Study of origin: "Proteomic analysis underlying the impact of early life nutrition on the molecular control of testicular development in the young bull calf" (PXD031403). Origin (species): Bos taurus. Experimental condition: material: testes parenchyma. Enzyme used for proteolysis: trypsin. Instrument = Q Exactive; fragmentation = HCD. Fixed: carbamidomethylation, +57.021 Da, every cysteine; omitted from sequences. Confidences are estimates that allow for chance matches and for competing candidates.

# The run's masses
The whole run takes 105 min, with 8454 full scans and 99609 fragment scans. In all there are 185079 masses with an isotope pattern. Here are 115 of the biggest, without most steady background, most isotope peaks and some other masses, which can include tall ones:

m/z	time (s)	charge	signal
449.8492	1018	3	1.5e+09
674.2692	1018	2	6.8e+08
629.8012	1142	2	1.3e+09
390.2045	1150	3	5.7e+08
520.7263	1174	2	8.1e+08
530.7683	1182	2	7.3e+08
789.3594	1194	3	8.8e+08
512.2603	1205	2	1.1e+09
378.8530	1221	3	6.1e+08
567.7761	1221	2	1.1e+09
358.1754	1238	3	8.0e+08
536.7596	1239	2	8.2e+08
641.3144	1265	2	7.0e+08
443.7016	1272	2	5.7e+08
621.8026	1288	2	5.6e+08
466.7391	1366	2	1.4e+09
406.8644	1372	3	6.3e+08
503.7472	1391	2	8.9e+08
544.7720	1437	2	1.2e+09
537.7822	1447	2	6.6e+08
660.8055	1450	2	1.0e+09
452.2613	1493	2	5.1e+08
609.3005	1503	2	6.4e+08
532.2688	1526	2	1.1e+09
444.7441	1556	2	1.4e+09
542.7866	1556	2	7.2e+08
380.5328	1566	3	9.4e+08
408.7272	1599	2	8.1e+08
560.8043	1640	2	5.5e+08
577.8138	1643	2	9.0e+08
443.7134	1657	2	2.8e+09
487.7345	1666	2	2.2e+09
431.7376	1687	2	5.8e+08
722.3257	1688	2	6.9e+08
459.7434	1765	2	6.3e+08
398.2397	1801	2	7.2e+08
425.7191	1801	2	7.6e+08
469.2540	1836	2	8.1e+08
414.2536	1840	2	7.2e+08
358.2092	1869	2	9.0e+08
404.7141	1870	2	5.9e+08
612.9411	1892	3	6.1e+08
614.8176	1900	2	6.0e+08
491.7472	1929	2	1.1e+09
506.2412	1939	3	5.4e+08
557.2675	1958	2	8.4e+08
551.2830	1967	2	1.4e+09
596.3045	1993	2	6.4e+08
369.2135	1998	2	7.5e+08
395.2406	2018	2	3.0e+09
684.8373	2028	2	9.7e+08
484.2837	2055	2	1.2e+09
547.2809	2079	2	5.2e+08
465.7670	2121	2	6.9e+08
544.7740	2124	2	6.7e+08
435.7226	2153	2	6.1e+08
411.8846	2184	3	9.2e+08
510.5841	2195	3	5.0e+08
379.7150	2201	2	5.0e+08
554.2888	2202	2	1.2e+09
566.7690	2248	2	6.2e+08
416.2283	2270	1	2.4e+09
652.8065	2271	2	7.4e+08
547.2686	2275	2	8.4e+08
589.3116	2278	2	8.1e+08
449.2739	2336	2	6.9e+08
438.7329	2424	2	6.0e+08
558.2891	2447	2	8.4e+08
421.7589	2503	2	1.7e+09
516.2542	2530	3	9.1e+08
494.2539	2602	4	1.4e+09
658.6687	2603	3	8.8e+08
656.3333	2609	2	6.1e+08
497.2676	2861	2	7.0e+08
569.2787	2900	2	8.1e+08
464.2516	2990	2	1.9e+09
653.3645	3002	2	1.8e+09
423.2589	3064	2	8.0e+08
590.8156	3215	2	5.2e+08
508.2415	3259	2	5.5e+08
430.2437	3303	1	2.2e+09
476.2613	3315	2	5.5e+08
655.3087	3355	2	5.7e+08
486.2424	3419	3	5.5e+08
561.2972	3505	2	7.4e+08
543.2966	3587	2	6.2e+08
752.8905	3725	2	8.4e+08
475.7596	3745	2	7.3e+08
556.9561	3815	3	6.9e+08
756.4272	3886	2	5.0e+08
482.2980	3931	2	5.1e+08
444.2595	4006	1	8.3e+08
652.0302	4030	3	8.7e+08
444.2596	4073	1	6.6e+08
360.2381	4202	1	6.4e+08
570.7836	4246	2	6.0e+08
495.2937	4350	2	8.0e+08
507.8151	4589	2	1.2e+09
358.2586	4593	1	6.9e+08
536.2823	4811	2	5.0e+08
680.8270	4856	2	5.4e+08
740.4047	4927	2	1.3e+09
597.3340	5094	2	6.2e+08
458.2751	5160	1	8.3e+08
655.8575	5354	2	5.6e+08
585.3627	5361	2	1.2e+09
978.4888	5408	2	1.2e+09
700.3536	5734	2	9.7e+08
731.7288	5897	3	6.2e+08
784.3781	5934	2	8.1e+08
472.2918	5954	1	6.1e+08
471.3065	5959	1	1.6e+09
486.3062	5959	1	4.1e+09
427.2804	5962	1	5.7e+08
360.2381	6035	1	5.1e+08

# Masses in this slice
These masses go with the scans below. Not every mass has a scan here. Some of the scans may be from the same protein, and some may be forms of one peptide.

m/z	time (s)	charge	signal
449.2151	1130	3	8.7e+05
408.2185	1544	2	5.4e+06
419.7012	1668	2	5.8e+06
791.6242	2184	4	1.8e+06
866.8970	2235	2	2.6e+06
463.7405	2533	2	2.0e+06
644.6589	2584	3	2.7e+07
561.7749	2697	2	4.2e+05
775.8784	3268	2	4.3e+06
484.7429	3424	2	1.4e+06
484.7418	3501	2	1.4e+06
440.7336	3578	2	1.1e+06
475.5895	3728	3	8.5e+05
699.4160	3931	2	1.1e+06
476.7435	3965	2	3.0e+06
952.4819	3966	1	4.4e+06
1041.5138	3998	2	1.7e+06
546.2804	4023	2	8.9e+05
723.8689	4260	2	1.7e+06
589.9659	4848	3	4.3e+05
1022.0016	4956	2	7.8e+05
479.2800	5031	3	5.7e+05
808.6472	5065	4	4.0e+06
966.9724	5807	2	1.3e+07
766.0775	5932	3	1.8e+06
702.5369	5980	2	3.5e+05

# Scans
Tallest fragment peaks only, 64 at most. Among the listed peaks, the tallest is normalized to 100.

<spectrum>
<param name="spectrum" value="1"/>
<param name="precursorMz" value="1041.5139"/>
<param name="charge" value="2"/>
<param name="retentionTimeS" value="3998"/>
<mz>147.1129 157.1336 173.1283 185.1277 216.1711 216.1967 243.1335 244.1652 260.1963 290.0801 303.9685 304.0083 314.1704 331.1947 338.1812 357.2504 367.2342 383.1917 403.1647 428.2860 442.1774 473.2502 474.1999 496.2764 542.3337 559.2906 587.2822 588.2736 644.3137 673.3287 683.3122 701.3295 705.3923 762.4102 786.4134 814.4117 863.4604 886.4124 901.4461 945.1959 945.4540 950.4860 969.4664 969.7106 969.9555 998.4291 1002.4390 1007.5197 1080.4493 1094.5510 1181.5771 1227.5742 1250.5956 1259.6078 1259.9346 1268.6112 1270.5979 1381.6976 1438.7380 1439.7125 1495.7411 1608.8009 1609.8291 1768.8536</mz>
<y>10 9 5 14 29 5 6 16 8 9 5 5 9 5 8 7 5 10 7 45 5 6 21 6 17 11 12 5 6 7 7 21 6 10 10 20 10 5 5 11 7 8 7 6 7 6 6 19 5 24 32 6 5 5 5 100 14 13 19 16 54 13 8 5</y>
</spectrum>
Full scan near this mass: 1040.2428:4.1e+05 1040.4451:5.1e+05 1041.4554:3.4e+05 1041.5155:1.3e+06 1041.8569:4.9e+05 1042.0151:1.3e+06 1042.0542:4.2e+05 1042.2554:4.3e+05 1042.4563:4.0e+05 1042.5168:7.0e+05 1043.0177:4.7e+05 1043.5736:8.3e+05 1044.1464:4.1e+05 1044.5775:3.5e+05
Interpretation: ALECLGGISSSGSTGYNPALK
Estimated confidence: favoured
Interpreted peaks: {"y1": 147.1129, "a2": 157.1336, "b2": 185.1277, "internal LE": 243.1335, "y2": 260.1963, "internal EC": 290.0801, "b3": 314.1704, "internal LEC": 403.1647, "y4": 428.2860, "b4": 474.1999, "y5": 542.3337, "a5": 559.2906, "b5": 587.2822, "b6": 644.3137, "a7": 673.3287, "b7-H2O": 683.3122, "b7": 701.3295, "y6": 705.3923, "y7": 762.4102, "a8": 786.4134, "b8": 814.4117, "y8": 863.4604, "b9": 901.4461, "y9": 950.4860, "y10": 1007.5197, "y11": 1094.5510, "y12": 1181.5771, "y13-H2O": 1250.5956, "y13": 1268.6112, "y14": 1381.6976, "y15": 1438.7380, "y16": 1495.7411, "y17": 1608.8009, "y18": 1768.8536}

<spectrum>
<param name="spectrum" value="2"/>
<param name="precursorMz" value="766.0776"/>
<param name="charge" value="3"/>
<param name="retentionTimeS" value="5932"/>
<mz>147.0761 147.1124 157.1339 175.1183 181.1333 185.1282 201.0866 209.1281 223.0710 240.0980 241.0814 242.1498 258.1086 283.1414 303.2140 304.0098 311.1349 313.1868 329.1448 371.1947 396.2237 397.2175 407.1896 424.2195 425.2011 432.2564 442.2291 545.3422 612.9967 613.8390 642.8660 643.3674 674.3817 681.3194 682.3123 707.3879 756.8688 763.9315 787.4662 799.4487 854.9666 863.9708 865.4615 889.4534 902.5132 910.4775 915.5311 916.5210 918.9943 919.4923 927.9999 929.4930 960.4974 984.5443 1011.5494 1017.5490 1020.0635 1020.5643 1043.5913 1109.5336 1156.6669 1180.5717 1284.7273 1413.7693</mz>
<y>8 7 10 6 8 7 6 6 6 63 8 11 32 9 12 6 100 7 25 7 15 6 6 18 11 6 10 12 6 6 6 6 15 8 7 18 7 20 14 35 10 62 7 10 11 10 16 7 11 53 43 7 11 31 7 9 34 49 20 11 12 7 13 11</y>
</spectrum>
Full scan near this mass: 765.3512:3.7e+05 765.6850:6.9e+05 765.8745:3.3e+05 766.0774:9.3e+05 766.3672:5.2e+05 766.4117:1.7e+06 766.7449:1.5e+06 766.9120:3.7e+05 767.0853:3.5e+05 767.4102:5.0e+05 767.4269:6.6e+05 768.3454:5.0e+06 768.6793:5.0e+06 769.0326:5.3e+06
Interpretation: EQALQEALEQLQQLELERK
Estimated confidence: secure
Protein: Switch-associated protein 70 (SWAP70, P0C1G6)
Interpreted peaks: {"y1": 147.1124, "internal AL-CO": 157.1339, "internal AL": 185.1282, "internal EA": 201.0866, "b2-H2O": 240.0980, "b2-NH3": 241.0814, "internal LQ": 242.1498, "b2": 258.1086, "y2": 303.2140, "b3-H2O": 311.1349, "internal QAL": 313.1868, "b3": 329.1448, "internal LQE": 371.1947, "b4-H2O": 424.2195, "b4-NH3": 425.2011, "y3": 432.2564, "b4": 442.2291, "y4": 545.3422, "y10²⁺": 642.8660, "y10²⁺ isotope": 643.3674, "y5": 674.3817, "b6-H2O": 681.3194, "y11²⁺": 707.3879, "y12²⁺": 763.9315, "y6": 787.4662, "y13²⁺": 799.4487, "y14-H2O²⁺": 854.9666, "y14²⁺": 863.9708, "y7": 915.5311, "y15-H2O²⁺": 918.9943, "y15-NH3²⁺": 919.4923, "y15²⁺": 927.9999, "y16²⁺": 984.5443, "y17-NH3²⁺": 1011.5494, "y17²⁺": 1020.0635, "y17²⁺ isotope": 1020.5643, "y8": 1043.5913, "y9": 1156.6669, "y10": 1284.7273, "y11": 1413.7693}

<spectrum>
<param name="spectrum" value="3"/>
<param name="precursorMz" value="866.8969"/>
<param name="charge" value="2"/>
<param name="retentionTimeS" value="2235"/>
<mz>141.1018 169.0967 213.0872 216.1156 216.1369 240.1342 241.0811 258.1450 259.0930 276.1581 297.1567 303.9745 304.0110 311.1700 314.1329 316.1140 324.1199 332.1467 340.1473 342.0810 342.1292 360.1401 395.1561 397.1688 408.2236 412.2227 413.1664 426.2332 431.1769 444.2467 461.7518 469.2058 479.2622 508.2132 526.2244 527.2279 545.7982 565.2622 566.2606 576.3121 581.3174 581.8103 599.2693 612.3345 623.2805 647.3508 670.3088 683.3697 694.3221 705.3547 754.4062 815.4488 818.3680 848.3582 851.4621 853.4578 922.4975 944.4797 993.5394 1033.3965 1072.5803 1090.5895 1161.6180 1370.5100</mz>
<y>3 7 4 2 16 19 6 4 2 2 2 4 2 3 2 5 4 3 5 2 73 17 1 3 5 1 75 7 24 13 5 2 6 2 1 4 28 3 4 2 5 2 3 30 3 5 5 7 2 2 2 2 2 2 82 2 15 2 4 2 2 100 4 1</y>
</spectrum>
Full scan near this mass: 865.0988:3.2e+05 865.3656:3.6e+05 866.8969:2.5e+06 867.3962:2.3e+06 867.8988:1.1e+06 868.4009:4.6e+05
Interpretation: unidentified

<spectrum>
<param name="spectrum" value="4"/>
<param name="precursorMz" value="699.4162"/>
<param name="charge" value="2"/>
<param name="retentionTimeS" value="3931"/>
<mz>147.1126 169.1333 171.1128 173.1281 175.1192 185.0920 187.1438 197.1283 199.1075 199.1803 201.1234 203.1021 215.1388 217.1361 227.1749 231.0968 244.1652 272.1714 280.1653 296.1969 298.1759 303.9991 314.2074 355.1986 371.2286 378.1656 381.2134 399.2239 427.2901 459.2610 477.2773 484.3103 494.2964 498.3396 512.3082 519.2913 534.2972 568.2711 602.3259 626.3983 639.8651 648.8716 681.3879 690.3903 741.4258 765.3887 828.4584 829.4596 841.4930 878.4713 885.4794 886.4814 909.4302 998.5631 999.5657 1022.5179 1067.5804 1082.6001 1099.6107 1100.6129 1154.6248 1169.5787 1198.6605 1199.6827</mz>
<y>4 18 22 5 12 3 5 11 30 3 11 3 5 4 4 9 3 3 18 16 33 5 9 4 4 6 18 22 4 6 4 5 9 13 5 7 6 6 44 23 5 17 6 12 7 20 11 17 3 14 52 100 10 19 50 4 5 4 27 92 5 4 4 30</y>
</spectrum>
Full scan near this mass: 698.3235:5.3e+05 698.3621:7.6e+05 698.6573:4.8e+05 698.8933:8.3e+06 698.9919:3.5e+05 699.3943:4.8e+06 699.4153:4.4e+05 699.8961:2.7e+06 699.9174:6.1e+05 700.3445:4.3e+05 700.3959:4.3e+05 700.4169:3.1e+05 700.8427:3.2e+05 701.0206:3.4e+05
Interpretation: no peptide assigned
Several fragments fit a peptide of similar m/z: TPVTLGSDQPLLR, 2+, precursor 698.89. Ions: y1 175.1192, b2 199.1075, b3 298.1759, b4 399.2239, y4 498.3396, b5 512.3082, y5 626.3983, y6 741.4258, y7 828.4584, y8 885.4794, y9 998.5631, y10 1099.6107

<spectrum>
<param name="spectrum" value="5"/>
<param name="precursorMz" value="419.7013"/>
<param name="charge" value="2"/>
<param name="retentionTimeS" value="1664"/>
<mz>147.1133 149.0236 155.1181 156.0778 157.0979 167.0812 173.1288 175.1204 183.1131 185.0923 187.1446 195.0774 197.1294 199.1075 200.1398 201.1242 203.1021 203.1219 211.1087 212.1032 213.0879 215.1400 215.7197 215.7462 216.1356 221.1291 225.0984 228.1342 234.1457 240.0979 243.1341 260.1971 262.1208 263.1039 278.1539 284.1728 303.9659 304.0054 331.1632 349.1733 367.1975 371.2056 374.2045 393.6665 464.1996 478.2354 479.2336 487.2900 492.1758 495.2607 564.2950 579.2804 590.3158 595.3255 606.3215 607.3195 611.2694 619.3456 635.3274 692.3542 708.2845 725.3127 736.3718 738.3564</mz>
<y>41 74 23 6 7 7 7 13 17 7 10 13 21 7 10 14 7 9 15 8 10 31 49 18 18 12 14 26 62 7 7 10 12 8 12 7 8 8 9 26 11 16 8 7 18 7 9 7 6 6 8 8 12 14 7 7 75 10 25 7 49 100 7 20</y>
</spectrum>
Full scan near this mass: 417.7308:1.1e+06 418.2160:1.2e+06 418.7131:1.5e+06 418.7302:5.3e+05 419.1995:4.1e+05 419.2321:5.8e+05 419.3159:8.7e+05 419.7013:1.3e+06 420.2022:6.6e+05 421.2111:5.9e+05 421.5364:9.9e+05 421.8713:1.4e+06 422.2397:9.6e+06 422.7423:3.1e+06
Interpretation: INFDDSK
Estimated confidence: secure
Protein: Switch-associated protein 70 (SWAP70, P0C1G6)
Interpreted peaks: {"y1": 147.1133, "a2": 200.1398, "b2-NH3": 211.1087, "y2-H2O": 216.1356, "b2": 228.1342, "y2": 234.1457, "internal NF": 262.1208, "internal FD": 263.1039, "y3-H2O": 331.1632, "y3": 349.1733, "y4": 464.1996, "internal NFDD": 492.1758, "y5": 611.2694, "y6-NH3": 708.2845, "y6": 725.3127}

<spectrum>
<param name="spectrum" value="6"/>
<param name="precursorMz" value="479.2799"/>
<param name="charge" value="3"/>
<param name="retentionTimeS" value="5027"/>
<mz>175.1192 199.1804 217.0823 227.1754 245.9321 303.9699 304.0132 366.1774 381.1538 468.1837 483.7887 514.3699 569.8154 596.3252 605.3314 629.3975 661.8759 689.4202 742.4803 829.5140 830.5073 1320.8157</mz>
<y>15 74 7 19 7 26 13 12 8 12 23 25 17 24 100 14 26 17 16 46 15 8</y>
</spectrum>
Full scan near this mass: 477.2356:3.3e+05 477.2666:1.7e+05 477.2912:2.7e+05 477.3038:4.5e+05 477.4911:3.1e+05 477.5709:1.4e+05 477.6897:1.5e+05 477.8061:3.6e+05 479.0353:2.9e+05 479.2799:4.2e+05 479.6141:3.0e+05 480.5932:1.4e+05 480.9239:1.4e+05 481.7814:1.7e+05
Interpretation: LLAGDHSIDLLLR
Estimated confidence: secure
Protein: SPARC-like protein 1 (SPARCL1, Q3SYW7)
Interpreted peaks: {"y1": 175.1192, "a2": 199.1804, "b2": 227.1754, "internal AGDH": 381.1538, "y8²⁺": 483.7887, "y4": 514.3699, "y10²⁺": 569.8154, "y11-H2O²⁺": 596.3252, "y11²⁺": 605.3314, "y5": 629.3975, "y12²⁺": 661.8759, "y6": 742.4803, "y7": 829.5140}

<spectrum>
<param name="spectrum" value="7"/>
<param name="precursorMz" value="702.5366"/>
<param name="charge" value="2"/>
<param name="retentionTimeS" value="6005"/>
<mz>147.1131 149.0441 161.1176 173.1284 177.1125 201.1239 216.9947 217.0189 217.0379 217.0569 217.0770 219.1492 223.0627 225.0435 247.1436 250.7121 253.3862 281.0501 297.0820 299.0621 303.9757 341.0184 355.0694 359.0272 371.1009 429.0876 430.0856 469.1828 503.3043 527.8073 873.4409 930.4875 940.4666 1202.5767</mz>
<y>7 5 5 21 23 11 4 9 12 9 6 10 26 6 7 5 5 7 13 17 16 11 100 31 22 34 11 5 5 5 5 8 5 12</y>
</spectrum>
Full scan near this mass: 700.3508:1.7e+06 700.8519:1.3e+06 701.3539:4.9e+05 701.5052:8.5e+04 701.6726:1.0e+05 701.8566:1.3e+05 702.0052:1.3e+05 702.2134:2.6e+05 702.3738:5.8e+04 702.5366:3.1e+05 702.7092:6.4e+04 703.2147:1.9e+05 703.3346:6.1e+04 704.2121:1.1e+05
Interpretation: no peptide assigned

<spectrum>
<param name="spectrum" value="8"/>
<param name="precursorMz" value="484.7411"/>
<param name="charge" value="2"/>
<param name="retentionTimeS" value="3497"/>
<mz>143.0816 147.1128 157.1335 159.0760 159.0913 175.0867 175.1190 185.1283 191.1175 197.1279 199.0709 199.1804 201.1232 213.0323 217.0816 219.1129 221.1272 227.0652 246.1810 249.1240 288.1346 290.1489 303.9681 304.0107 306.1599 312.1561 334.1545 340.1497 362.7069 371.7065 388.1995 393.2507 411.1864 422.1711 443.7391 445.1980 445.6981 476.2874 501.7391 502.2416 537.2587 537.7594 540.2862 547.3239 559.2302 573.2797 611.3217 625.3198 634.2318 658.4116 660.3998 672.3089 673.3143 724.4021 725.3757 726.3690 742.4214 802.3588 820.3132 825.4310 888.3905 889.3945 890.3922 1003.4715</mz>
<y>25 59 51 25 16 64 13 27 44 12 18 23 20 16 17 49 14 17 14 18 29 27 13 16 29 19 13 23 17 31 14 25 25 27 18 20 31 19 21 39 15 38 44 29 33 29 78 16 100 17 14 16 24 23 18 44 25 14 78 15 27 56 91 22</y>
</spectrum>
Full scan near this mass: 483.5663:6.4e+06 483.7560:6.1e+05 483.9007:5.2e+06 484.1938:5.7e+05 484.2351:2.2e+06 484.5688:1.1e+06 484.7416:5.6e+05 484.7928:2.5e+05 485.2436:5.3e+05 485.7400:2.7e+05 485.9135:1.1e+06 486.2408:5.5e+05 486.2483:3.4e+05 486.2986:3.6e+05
Interpretation: EDLAM[+15.9949]FVK
Estimated confidence: secure
Protein: procollagen-proline 3-dioxygenase (P3H2, A6QLY3)
Interpreted peaks: {"y1": 147.1128, "a2": 217.0816, "b2-H2O": 227.0652, "y2": 246.1810, "b3-H2O": 340.1497, "y6²⁺": 362.7069, "y3": 393.2507, "b4-H2O": 411.1864, "y4-CH4SO": 476.2874, "y4": 540.2862, "y5-CH4SO": 547.3239, "y5": 611.3217, "y6": 724.4021}
Likely co-fragmented peptide: GTFAALSELHCDK, 3+, precursor 483.57. Ions: b2 159.0760, y3 422.1711, y4 559.2302, y5 672.3089, y7 888.3905

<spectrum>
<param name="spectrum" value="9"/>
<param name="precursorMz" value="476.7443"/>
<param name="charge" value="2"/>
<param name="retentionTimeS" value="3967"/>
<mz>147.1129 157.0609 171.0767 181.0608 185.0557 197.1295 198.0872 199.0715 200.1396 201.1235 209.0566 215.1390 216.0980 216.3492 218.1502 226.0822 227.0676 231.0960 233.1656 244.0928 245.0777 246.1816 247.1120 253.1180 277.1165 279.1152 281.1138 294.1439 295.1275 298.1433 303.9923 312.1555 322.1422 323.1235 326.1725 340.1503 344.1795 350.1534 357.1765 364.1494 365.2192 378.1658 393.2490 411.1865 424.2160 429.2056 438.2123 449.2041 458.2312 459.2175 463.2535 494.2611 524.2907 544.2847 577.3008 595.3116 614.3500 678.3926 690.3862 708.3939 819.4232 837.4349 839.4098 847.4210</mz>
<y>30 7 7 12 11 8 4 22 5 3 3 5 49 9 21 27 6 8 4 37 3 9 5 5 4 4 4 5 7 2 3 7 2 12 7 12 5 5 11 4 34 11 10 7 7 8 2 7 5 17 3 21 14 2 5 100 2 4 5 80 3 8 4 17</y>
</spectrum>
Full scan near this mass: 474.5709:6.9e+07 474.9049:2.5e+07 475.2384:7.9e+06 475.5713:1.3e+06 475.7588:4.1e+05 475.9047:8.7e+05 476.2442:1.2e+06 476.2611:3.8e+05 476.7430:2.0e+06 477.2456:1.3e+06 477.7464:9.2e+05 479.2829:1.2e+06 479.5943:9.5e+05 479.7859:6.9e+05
Compared with scan 8, the neutral mass is about 15.99 Da lighter. Shared peaks include scan 8's y1, y2 and y3. Shifted by that mass: that scan's y4 to 524.2907.
Interpretation: EDLAMFVK
Estimated confidence: probable
Protein: procollagen-proline 3-dioxygenase (P3H2, A6QLY3)
Interpreted peaks: {"y1": 147.1129, "b2-H2O": 227.0676, "b2": 245.0777, "y2": 246.1816, "b3-H2O": 340.1503, "y3": 393.2490, "b4-H2O": 411.1865, "y4": 524.2907}

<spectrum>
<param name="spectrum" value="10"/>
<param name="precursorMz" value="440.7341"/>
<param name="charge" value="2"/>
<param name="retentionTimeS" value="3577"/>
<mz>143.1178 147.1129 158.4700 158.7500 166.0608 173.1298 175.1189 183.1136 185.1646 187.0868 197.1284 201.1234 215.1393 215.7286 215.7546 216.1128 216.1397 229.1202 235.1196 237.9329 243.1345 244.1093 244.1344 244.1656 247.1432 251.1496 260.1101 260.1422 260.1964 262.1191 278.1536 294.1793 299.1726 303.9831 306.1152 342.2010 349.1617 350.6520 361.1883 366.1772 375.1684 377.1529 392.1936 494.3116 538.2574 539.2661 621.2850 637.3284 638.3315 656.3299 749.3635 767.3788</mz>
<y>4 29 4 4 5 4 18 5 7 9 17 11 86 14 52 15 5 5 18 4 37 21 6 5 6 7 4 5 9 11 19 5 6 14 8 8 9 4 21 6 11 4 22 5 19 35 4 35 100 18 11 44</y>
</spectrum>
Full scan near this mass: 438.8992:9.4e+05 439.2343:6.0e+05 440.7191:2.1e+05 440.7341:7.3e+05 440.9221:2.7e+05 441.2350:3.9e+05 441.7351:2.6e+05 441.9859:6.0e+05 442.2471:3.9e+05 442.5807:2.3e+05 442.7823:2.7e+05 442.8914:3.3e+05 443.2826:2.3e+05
Interpretation: LEVFNMK
Estimated confidence: secure
Protein: Golgi reassembly stacking protein 1 (GORASP1, A0A3Q1M072)
Interpreted peaks: {"y1": 147.1129, "internal EV-CO": 201.1234, "a2": 215.1393, "internal EV": 229.1202, "b2": 243.1345, "internal VF": 247.1432, "y2-H2O": 260.1422, "internal FN": 262.1191, "y2": 278.1536, "b3": 342.2010, "internal VFN": 361.1883, "y3-NH3": 375.1684, "y3": 392.1936, "y4": 539.2661, "y5": 638.3315, "y6-H2O": 749.3635, "y6": 767.3788}

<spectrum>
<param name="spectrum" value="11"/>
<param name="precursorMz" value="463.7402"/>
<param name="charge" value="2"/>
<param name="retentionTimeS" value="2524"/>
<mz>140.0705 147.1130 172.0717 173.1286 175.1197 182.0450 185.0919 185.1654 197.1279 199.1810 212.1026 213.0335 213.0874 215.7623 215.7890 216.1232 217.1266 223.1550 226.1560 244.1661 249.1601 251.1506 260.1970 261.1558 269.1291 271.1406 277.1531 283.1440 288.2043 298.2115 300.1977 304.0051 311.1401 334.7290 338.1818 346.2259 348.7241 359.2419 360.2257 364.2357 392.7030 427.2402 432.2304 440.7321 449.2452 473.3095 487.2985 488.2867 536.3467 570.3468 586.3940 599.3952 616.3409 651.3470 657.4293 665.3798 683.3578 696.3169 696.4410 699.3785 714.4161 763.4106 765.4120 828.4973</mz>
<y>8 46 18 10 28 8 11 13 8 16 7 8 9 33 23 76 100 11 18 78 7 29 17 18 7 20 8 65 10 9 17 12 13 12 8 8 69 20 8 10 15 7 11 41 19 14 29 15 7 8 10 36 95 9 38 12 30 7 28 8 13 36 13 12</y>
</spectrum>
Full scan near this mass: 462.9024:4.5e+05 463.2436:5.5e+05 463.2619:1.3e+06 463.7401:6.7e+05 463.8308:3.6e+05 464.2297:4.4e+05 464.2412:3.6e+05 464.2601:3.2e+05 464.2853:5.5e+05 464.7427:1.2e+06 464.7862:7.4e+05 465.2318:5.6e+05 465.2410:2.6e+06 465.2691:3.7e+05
Interpretation: YFEQALR
Estimated confidence: secure
Protein: procollagen-proline 3-dioxygenase (P3H2, A6QLY3)
Interpreted peaks: {"y1": 175.1197, "a2": 283.1440, "y2": 288.2043, "b2": 311.1401, "y3": 359.2419, "y4": 487.2985, "y5": 616.3409, "y6": 763.4106}

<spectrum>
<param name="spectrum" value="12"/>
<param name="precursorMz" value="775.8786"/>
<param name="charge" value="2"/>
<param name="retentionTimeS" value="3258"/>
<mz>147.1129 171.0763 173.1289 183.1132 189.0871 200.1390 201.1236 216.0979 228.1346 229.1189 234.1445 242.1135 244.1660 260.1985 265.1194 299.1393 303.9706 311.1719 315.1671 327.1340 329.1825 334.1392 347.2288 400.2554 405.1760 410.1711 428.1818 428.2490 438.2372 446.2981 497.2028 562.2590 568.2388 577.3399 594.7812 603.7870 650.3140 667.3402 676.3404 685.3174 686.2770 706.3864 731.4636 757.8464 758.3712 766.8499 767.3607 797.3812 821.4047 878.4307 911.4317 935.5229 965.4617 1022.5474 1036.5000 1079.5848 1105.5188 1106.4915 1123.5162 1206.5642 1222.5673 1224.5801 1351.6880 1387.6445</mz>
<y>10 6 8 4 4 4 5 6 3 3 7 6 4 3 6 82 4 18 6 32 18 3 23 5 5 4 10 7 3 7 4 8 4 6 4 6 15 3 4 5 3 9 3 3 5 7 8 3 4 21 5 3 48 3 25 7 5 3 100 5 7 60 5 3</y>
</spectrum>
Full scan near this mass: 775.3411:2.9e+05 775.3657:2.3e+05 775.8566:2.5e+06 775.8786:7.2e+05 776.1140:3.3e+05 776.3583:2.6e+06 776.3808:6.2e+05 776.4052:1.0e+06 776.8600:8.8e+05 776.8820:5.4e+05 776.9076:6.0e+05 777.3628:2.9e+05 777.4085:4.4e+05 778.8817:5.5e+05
Interpretation: ISQVPDNFPDYQK
Estimated confidence: secure
Protein: Lanosterol synthase (LSS, P84466)
Interpreted peaks: {"y1": 147.1129, "a2": 173.1289, "b2-H2O": 183.1132, "b2": 201.1236, "b3-H2O": 311.1719, "internal SQV": 315.1671, "b3": 329.1825, "a4": 400.2554, "b4": 428.2490, "y3": 438.2372, "y9²⁺": 562.2590, "y5": 650.3140, "internal PDNFPD": 686.2770, "precursor-NH3²⁺": 767.3607, "y6": 797.3812, "y7": 911.4317, "y9-NH3": 1106.4915, "y9": 1123.5162, "y10": 1222.5673}
Likely co-fragmented peptide: YYTSASGDEMVSLK, 2+, precursor 775.86. Ions: y2 260.1985, b2 327.1340, y3 347.2288, b3 428.1818, y4 446.2981, y5 577.3399, y6 706.3864, y7 821.4047, y8 878.4307, y9 965.4617, y10 1036.5000, y12 1224.5801, y13 1387.6445

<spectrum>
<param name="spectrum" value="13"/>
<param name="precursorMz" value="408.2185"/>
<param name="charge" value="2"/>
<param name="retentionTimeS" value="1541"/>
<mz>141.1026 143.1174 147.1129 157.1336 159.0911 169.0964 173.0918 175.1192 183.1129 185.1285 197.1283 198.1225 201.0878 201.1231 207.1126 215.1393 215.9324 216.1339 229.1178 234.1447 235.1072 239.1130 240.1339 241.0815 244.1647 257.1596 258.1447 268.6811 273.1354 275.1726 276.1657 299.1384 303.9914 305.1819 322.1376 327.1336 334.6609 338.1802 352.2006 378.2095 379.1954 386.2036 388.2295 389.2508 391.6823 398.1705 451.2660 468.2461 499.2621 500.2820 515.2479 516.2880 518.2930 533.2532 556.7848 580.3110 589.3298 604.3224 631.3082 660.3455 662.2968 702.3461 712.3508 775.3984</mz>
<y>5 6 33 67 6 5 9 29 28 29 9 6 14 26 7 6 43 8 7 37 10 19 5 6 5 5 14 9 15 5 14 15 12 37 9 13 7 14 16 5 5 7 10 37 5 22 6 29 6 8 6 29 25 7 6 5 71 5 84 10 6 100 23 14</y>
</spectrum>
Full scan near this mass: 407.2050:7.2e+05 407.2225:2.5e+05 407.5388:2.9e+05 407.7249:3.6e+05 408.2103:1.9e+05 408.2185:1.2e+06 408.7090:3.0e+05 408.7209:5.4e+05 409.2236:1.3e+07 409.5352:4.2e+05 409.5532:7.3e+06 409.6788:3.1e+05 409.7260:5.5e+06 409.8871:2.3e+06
Interpretation: IAYYASK
Estimated confidence: secure
Protein: Transmembrane protein 230 (TMEM230, Q5E975)
Interpreted peaks: {"y1": 147.1129, "a2": 157.1336, "b2": 185.1285, "y2-H2O": 216.1339, "y2": 234.1447, "y3": 305.1819, "internal YAS": 322.1376, "internal AYY": 398.1705, "y4": 468.2461, "y5": 631.3082, "y6": 702.3461}

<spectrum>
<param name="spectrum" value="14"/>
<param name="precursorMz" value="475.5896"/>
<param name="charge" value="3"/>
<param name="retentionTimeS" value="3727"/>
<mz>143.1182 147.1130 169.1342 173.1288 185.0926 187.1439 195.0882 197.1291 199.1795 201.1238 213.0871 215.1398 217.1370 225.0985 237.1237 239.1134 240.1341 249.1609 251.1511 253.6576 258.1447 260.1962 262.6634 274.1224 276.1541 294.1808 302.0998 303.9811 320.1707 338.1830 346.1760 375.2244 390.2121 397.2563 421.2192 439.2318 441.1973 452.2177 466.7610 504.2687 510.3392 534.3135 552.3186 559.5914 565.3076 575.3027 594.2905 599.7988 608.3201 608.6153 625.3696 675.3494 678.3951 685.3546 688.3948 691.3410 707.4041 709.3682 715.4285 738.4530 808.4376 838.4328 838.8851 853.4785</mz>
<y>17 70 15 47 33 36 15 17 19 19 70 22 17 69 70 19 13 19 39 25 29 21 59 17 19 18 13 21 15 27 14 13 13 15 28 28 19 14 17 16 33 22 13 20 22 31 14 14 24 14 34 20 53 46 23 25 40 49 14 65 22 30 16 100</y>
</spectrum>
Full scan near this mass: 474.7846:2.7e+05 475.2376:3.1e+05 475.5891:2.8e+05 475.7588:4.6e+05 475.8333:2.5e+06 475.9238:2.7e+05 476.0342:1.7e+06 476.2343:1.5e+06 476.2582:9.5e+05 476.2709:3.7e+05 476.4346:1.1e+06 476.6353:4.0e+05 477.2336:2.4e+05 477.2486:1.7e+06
Interpretation: ILNGEWHLVSEK
Estimated confidence: probable
Protein: Coagulation factor V (F5, Q28107)
Interpreted peaks: {"y1": 147.1130, "a2": 199.1795, "y2-H2O": 258.1447, "y2": 276.1541, "b10²⁺": 575.3027, "y10²⁺": 599.7988}
Likely co-fragmented peptide: AAVTAFWGK, 2+, precursor 475.76. Ions: y3 390.2121, y5 608.3201, y6 709.3682, y7 808.4376

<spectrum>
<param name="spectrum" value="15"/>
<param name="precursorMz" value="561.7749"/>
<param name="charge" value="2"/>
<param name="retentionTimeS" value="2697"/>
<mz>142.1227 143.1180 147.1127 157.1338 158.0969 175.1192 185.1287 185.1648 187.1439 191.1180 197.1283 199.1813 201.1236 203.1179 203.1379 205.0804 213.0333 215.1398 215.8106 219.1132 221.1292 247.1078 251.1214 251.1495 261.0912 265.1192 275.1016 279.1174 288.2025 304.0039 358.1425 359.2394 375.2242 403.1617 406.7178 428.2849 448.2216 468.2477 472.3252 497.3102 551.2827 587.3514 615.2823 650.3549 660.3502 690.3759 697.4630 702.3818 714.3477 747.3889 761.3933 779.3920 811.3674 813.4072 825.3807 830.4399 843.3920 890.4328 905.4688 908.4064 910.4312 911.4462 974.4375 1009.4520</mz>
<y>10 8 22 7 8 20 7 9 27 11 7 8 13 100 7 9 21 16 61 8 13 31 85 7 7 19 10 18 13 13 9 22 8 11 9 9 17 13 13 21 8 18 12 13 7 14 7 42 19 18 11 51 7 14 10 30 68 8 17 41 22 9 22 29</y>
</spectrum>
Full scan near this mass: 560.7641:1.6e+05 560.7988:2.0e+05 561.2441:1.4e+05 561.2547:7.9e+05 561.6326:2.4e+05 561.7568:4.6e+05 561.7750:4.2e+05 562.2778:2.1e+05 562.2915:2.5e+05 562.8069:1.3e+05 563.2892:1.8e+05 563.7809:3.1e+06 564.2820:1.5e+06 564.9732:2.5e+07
Interpretation: EYQDDLALR
Estimated confidence: secure
Protein: RanBP-type and C3HC4-type zinc finger-containing protein 1 (RBCK1, A0AAA9SRJ4)
Interpreted peaks: {"y1": 175.1192, "a2": 265.1192, "b2-H2O": 275.1016, "y2": 288.2025, "y3": 359.2394, "b3-H2O": 403.1617, "y7-H2O²⁺": 406.7178, "y4": 472.3252, "y5": 587.3514, "y6": 702.3818, "y7-NH3": 813.4072, "y7": 830.4399}
Likely co-fragmented peptide: FMEVM[+15.9949]YGTK, 2+, precursor 561.26. Ions: y1 147.1127, b2 279.1174, y4 468.2477, y5 615.2823, y6 714.3477, y7 843.3920, y8 974.4375

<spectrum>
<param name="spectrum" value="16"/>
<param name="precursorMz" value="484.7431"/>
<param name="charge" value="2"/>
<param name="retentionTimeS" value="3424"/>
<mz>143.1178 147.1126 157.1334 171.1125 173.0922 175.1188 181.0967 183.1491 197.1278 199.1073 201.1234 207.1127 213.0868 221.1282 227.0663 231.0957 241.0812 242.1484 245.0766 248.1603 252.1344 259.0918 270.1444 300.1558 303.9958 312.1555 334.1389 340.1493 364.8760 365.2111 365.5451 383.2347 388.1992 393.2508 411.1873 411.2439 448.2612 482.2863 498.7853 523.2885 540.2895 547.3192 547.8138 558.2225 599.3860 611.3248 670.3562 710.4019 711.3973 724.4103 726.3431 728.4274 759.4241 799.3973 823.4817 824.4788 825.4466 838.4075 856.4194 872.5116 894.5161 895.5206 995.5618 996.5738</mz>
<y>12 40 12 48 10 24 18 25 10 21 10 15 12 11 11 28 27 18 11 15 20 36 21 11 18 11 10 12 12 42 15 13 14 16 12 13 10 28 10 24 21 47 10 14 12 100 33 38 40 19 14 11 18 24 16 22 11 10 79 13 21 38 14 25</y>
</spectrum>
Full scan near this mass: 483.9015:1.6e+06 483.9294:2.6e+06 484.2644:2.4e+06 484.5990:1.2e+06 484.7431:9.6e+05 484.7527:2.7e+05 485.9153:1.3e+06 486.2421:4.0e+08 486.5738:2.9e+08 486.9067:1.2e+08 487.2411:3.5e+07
The same precursor as scan 8. The peaks in common include that scan's y1, y3, y4, y5 and y6.
Interpretation: EDLAM[+15.9949]FVK
Estimated confidence: secure
Protein: procollagen-proline 3-dioxygenase (P3H2, A6QLY3)
Interpreted peaks: {"y1": 147.1126, "b2-H2O": 227.0663, "b2": 245.0766, "b3-H2O": 340.1493, "y3": 393.2508, "b4-H2O": 411.1873, "y4": 540.2895, "b5-H2O": 558.2225, "y5": 611.3248, "y6": 724.4103}
Likely co-fragmented peptide: EEVPTALVEAHVR, 3+, precursor 483.93. Ions: y1 175.1188, b2 259.0918, y4 482.2863, y6 710.4019, y7 823.4817, y8 894.5161, y9 995.5618

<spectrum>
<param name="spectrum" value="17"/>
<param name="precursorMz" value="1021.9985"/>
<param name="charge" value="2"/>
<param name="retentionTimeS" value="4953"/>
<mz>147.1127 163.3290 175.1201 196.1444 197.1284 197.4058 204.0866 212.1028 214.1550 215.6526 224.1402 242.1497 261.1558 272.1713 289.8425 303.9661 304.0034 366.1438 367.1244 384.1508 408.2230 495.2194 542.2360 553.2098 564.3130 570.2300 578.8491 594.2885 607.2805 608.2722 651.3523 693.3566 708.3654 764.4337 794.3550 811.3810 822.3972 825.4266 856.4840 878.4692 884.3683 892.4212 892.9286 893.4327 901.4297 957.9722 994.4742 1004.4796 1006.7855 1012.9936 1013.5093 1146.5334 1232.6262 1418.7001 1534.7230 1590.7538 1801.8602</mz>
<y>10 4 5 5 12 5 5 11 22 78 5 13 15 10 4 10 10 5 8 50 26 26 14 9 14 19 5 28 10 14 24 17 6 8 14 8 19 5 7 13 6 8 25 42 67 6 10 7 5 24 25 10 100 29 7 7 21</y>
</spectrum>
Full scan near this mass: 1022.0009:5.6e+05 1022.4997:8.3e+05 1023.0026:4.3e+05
Interpretation: QLPNGDWPQENISGVFNK
Estimated confidence: secure
Protein: Lanosterol synthase (LSS, P84466)
Interpreted peaks: {"y1": 147.1127, "internal PN": 212.1028, "a2": 214.1550, "b2-H2O": 224.1402, "b2": 242.1497, "y2": 261.1558, "internal PNGD": 384.1508, "y3": 408.2230, "y5": 564.3130, "internal PNGDW": 570.2300, "b6-H2O": 607.2805, "b6-NH3": 608.2722, "y6": 651.3523, "y7": 764.4337, "b7-NH3": 794.3550, "b7": 811.3810, "y8": 878.4692, "y16-H2O²⁺": 892.4212, "y16²⁺": 901.4297, "y17²⁺": 957.9722, "precursor-H2O²⁺": 1012.9936, "y11": 1232.6262, "y12": 1418.7001, "y14": 1590.7538, "y16": 1801.8602}

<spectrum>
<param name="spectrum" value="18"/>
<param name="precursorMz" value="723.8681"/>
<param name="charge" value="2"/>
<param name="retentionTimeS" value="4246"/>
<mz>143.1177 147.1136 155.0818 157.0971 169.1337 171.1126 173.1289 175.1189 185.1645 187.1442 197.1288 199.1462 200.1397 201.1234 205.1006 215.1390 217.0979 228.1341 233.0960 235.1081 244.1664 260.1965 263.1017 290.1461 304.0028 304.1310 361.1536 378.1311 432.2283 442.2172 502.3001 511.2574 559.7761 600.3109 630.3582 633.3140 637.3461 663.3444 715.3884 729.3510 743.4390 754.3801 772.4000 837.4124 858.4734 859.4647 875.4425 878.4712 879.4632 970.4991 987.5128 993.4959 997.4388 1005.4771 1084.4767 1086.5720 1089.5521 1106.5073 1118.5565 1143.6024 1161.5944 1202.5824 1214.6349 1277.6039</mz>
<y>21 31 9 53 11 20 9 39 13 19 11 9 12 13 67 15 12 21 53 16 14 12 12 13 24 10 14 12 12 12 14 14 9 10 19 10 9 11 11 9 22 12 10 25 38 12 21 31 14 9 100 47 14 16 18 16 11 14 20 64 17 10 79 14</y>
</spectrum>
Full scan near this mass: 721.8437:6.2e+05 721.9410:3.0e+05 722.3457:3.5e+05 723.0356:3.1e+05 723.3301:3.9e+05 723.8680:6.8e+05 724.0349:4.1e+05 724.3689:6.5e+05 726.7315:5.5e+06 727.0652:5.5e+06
Interpretation: TMAGVEDLQLVDR
Estimated confidence: secure
Protein: procollagen-proline 3-dioxygenase (P3H2, A6QLY3)
Interpreted peaks: {"internal GV": 157.0971, "y1": 175.1189, "a2": 205.1006, "internal AGV": 228.1341, "b2": 233.0960, "y2": 290.1461, "b3": 304.1310, "b4": 361.1536, "b5-H2O": 442.2172, "y4": 502.3001, "y5": 630.3582, "y6": 743.4390, "y7": 858.4734, "y8": 987.5128, "y9": 1086.5720, "y10": 1143.6024, "y11": 1214.6349}

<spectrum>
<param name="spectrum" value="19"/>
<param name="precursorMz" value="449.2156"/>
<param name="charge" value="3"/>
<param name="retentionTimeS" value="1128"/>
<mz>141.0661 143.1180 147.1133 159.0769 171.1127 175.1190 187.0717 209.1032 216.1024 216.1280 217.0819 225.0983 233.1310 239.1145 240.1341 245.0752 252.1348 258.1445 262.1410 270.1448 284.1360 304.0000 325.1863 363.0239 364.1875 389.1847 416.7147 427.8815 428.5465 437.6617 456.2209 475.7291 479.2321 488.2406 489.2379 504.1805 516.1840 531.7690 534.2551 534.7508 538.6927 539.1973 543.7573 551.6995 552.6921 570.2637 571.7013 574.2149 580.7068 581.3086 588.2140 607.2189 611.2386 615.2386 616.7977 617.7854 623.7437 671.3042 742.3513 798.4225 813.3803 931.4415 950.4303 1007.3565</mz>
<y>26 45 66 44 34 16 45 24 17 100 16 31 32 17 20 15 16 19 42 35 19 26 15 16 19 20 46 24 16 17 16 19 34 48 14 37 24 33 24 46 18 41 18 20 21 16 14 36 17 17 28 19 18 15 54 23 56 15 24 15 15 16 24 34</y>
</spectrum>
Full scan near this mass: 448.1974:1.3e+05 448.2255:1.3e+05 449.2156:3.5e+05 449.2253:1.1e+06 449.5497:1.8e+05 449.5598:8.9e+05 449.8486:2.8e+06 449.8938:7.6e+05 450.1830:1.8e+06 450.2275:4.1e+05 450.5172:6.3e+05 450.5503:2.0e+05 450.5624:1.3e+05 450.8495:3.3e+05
Interpretation: M[+15.9949]LQPDEKPEDK
Estimated confidence: probable
Protein: NAD(P)(+)--arginine ADP-ribosyltransferase (ART3, A0AAF6DM57)
Interpreted peaks: {"y1": 147.1133, "a2": 233.1310, "y2": 262.1410, "b3-CH4SO": 325.1863, "y6-H2O²⁺": 364.1875, "b3": 389.1847, "precursor-CH4SO³⁺": 427.8815, "y8²⁺": 479.2321, "y4": 488.2406, "y9-H2O²⁺": 534.2551, "y9-NH3²⁺": 534.7508}

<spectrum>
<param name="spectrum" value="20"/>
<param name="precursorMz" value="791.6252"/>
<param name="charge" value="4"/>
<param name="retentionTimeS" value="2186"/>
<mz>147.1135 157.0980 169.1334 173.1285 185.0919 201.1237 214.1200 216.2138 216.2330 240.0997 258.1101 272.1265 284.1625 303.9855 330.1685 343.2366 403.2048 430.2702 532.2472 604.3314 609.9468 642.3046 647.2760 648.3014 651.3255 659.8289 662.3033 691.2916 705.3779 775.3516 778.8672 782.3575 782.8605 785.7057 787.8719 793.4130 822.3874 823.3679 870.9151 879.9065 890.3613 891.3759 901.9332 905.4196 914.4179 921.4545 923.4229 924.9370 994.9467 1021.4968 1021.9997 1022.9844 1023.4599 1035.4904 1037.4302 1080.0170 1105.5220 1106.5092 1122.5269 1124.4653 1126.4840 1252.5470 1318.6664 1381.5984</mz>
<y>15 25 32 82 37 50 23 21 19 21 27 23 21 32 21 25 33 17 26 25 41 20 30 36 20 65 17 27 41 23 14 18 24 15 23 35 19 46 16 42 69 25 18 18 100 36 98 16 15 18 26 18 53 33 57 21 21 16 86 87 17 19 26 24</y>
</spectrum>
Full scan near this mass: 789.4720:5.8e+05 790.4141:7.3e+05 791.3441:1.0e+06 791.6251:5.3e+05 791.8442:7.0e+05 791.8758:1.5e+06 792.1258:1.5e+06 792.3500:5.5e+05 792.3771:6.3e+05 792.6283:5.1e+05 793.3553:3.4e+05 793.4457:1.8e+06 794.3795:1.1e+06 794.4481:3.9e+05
Interpretation: SPSPSSPAAVNHHSSSDISPVSNESTSSSPVK
Estimated confidence: probable
Protein: Peroxisomal membrane protein PEX14 (PEX14, A0AAA9S740)
Interpreted peaks: {"y1": 147.1135, "a2": 157.0980, "internal IS-CO": 173.1285, "b2": 185.0919, "internal IS": 201.1237, "internal VN": 214.1200, "b3": 272.1265, "internal SPV": 284.1625, "y3": 343.2366, "y4": 430.2702, "y6": 604.3314, "b20³⁺": 648.3014, "y13-NH3²⁺": 651.3255, "y13²⁺": 659.8289, "y7": 705.3779, "b9": 782.3575, "b17²⁺": 823.3679, "b18-H2O²⁺": 870.9151, "b18²⁺": 879.9065, "b19-H2O²⁺": 914.4179, "y9": 921.4545, "b19²⁺": 923.4229, "b21²⁺": 1021.4968, "b21²⁺ isotope": 1021.9997, "y10": 1035.4904, "y11-NH3": 1105.5220, "y11": 1122.5269, "y13": 1318.6664}

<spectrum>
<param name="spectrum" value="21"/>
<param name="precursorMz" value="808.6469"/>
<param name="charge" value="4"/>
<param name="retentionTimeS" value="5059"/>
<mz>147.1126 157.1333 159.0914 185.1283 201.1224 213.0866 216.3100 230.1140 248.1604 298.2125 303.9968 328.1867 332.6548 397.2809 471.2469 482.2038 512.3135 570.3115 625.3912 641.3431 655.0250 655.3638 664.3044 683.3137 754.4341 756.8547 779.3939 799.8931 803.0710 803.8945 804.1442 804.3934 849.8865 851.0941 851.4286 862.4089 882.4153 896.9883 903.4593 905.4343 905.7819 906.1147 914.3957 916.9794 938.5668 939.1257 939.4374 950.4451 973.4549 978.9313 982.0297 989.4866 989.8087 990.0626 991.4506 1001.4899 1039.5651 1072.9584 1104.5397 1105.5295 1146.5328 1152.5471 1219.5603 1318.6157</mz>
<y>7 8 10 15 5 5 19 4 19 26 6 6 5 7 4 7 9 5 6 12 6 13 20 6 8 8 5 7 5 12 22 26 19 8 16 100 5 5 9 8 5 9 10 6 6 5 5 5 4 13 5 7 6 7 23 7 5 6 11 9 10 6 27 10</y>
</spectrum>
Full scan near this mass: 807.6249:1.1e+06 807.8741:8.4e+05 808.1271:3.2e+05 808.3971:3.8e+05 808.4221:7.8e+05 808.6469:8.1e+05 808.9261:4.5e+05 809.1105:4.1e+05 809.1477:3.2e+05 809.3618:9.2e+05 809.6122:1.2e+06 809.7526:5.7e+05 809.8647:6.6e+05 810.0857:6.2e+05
Interpretation: QTWTYSQEEDPVREQSGLEAHLLGLDTK with an M+1 precursor
Estimated confidence: probable
Protein: Lanosterol synthase (LSS, P84466)
Interpreted peaks: {"y1": 147.1126, "immonium W": 159.0914, "b2-NH3": 213.0866, "b2": 230.1140, "y2": 248.1604, "internal LLGL": 397.2809, "y18³⁺": 655.0250, "y18³⁺ isotope": 655.3638, "y21³⁺": 779.3939, "precursor-H2O⁴⁺": 803.8945, "precursor-NH3⁴⁺": 804.1442, "precursor-NH3⁴⁺ isotope": 804.3934, "y23³⁺": 851.0941, "y23³⁺ isotope": 851.4286, "b22³⁺": 862.4089, "y24³⁺": 905.4343, "y25³⁺": 939.1257, "b15²⁺": 939.4374, "y18²⁺": 982.0297, "y19²⁺": 1039.5651}

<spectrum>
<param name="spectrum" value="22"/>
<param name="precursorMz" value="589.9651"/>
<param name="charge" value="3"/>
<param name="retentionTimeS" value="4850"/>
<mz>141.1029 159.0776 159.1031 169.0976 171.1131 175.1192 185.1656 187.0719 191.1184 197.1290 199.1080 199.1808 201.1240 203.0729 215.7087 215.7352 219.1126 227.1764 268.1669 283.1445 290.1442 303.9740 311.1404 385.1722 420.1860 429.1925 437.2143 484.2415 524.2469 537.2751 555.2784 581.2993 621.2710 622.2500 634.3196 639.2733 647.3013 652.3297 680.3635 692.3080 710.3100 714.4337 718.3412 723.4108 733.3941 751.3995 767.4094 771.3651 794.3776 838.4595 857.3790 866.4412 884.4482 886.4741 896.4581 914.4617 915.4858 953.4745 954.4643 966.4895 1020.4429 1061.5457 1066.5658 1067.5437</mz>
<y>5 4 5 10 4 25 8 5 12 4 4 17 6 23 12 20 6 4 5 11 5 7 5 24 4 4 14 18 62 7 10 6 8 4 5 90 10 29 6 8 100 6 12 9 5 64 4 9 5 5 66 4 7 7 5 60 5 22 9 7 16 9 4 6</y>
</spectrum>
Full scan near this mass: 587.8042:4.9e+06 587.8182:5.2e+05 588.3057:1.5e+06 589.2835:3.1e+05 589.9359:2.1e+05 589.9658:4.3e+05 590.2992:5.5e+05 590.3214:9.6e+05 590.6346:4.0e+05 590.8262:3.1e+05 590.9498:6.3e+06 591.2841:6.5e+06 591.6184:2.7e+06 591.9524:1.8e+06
Interpretation: GIWHAFTALDLDHSGK
Estimated confidence: favoured
Protein: Switch-associated protein 70 (SWAP70, P0C1G6), if the peptide is right
Interpreted peaks: {"b2": 171.1131, "b5²⁺": 283.1445, "y7": 771.3651, "b8-H2O": 866.4412, "b8": 884.4482}
Likely co-fragmented peptide: APVPTGEVYFADSFDR, 3+, precursor 590.95. Ions: b2 169.0976, y1 175.1192, b3 268.1669, y2 290.1442, y3 437.2143, y4 524.2469, y5 639.2733, b7 652.3297, y6 710.3100, b8 751.3995, y7 857.3790, b9 914.4617, y8 1020.4429

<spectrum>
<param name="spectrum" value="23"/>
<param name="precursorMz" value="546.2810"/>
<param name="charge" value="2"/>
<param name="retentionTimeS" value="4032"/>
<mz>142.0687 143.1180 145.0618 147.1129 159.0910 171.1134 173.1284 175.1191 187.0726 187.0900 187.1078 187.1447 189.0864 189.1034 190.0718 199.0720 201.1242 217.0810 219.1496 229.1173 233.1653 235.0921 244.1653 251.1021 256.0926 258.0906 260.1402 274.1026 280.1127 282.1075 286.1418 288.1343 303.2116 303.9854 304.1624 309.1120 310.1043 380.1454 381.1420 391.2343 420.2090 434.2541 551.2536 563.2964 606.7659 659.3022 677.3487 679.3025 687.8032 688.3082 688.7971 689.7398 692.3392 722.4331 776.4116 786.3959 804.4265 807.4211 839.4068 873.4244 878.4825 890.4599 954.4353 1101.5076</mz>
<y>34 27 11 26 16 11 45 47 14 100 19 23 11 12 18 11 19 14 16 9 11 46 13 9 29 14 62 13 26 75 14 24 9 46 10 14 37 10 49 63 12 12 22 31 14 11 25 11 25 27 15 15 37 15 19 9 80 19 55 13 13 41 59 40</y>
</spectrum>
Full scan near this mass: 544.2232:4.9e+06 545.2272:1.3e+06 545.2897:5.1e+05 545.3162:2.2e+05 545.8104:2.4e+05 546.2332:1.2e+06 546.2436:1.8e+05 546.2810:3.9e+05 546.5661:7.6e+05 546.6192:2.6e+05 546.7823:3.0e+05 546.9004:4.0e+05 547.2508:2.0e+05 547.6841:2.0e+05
Interpretation: none found
Several fragments fit a peptide of similar m/z: MMGSEFDFEEMKR, 3+, precursor 546.23. Ions: y1 175.1191, y2 303.2116, y3 434.2541, y4 563.2964, y5 692.3392, y6 839.4068, y7 954.4353, y8 1101.5076

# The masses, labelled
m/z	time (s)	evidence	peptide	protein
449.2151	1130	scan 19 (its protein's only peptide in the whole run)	M[+15.9949]LQPDEKPEDK	ART3 (rests on one peptide)
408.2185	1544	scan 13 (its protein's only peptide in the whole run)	IAYYASK	TMEM230 (rests on one peptide)
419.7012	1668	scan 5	INFDDSK	SWAP70
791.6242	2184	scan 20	SPSPSSPAAVNHHSSSDISPVSNESTSSSPVK	PEX14
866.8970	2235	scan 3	not assigned	-
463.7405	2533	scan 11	YFEQALR	P3H2
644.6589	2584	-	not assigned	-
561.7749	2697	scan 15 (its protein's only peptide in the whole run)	EYQDDLALR	RBCK1 (rests on one peptide)
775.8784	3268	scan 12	ISQVPDNFPDYQK	LSS
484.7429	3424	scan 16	EDLAM[+15.9949]FVK	P3H2
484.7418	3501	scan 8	EDLAM[+15.9949]FVK	P3H2
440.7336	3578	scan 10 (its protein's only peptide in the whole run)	LEVFNMK	GORASP1 (rests on one peptide)
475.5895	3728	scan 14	ILNGEWHLVSEK	F5
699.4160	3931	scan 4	not assigned	-
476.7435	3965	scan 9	EDLAMFVK	P3H2
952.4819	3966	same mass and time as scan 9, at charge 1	EDLAMFVK	P3H2
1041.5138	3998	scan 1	ALECLGGISSSGSTGYNPALK (uncertain)	-
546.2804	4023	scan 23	not assigned	-
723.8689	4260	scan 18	TMAGVEDLQLVDR	P3H2
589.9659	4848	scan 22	GIWHAFTALDLDHSGK (uncertain)	SWAP70, if the peptide is right
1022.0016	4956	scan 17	QLPNGDWPQENISGVFNK	LSS
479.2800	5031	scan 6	LLAGDHSIDLLLR	SPARCL1
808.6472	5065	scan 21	QTWTYSQEEDPVREQSGLEAHLLGLDTK with an M+1 precursor	LSS
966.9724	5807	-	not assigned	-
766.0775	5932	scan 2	EQALQEALEQLQQLELERK	SWAP70
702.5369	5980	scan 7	not assigned	-

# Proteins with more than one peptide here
- Scans 2 and 5: 2 peptides of Switch-associated protein 70 (SWAP70, P0C1G6). These scans cover residues 164-170 and 493-511 of its 585 residues. Scan 22 may belong here too.
- Scans 8, 9, 11, 16 and 18: 3 peptides of procollagen-proline 3-dioxygenase (P3H2, A6QLY3). These scans cover residues 191-203, 230-236 and 364-371 of its 706 residues.
- Scans 12, 17 and 21: 3 peptides of Lanosterol synthase (LSS, P84466). These scans cover residues 34-61, 420-432 and 681-698 of its 732 residues.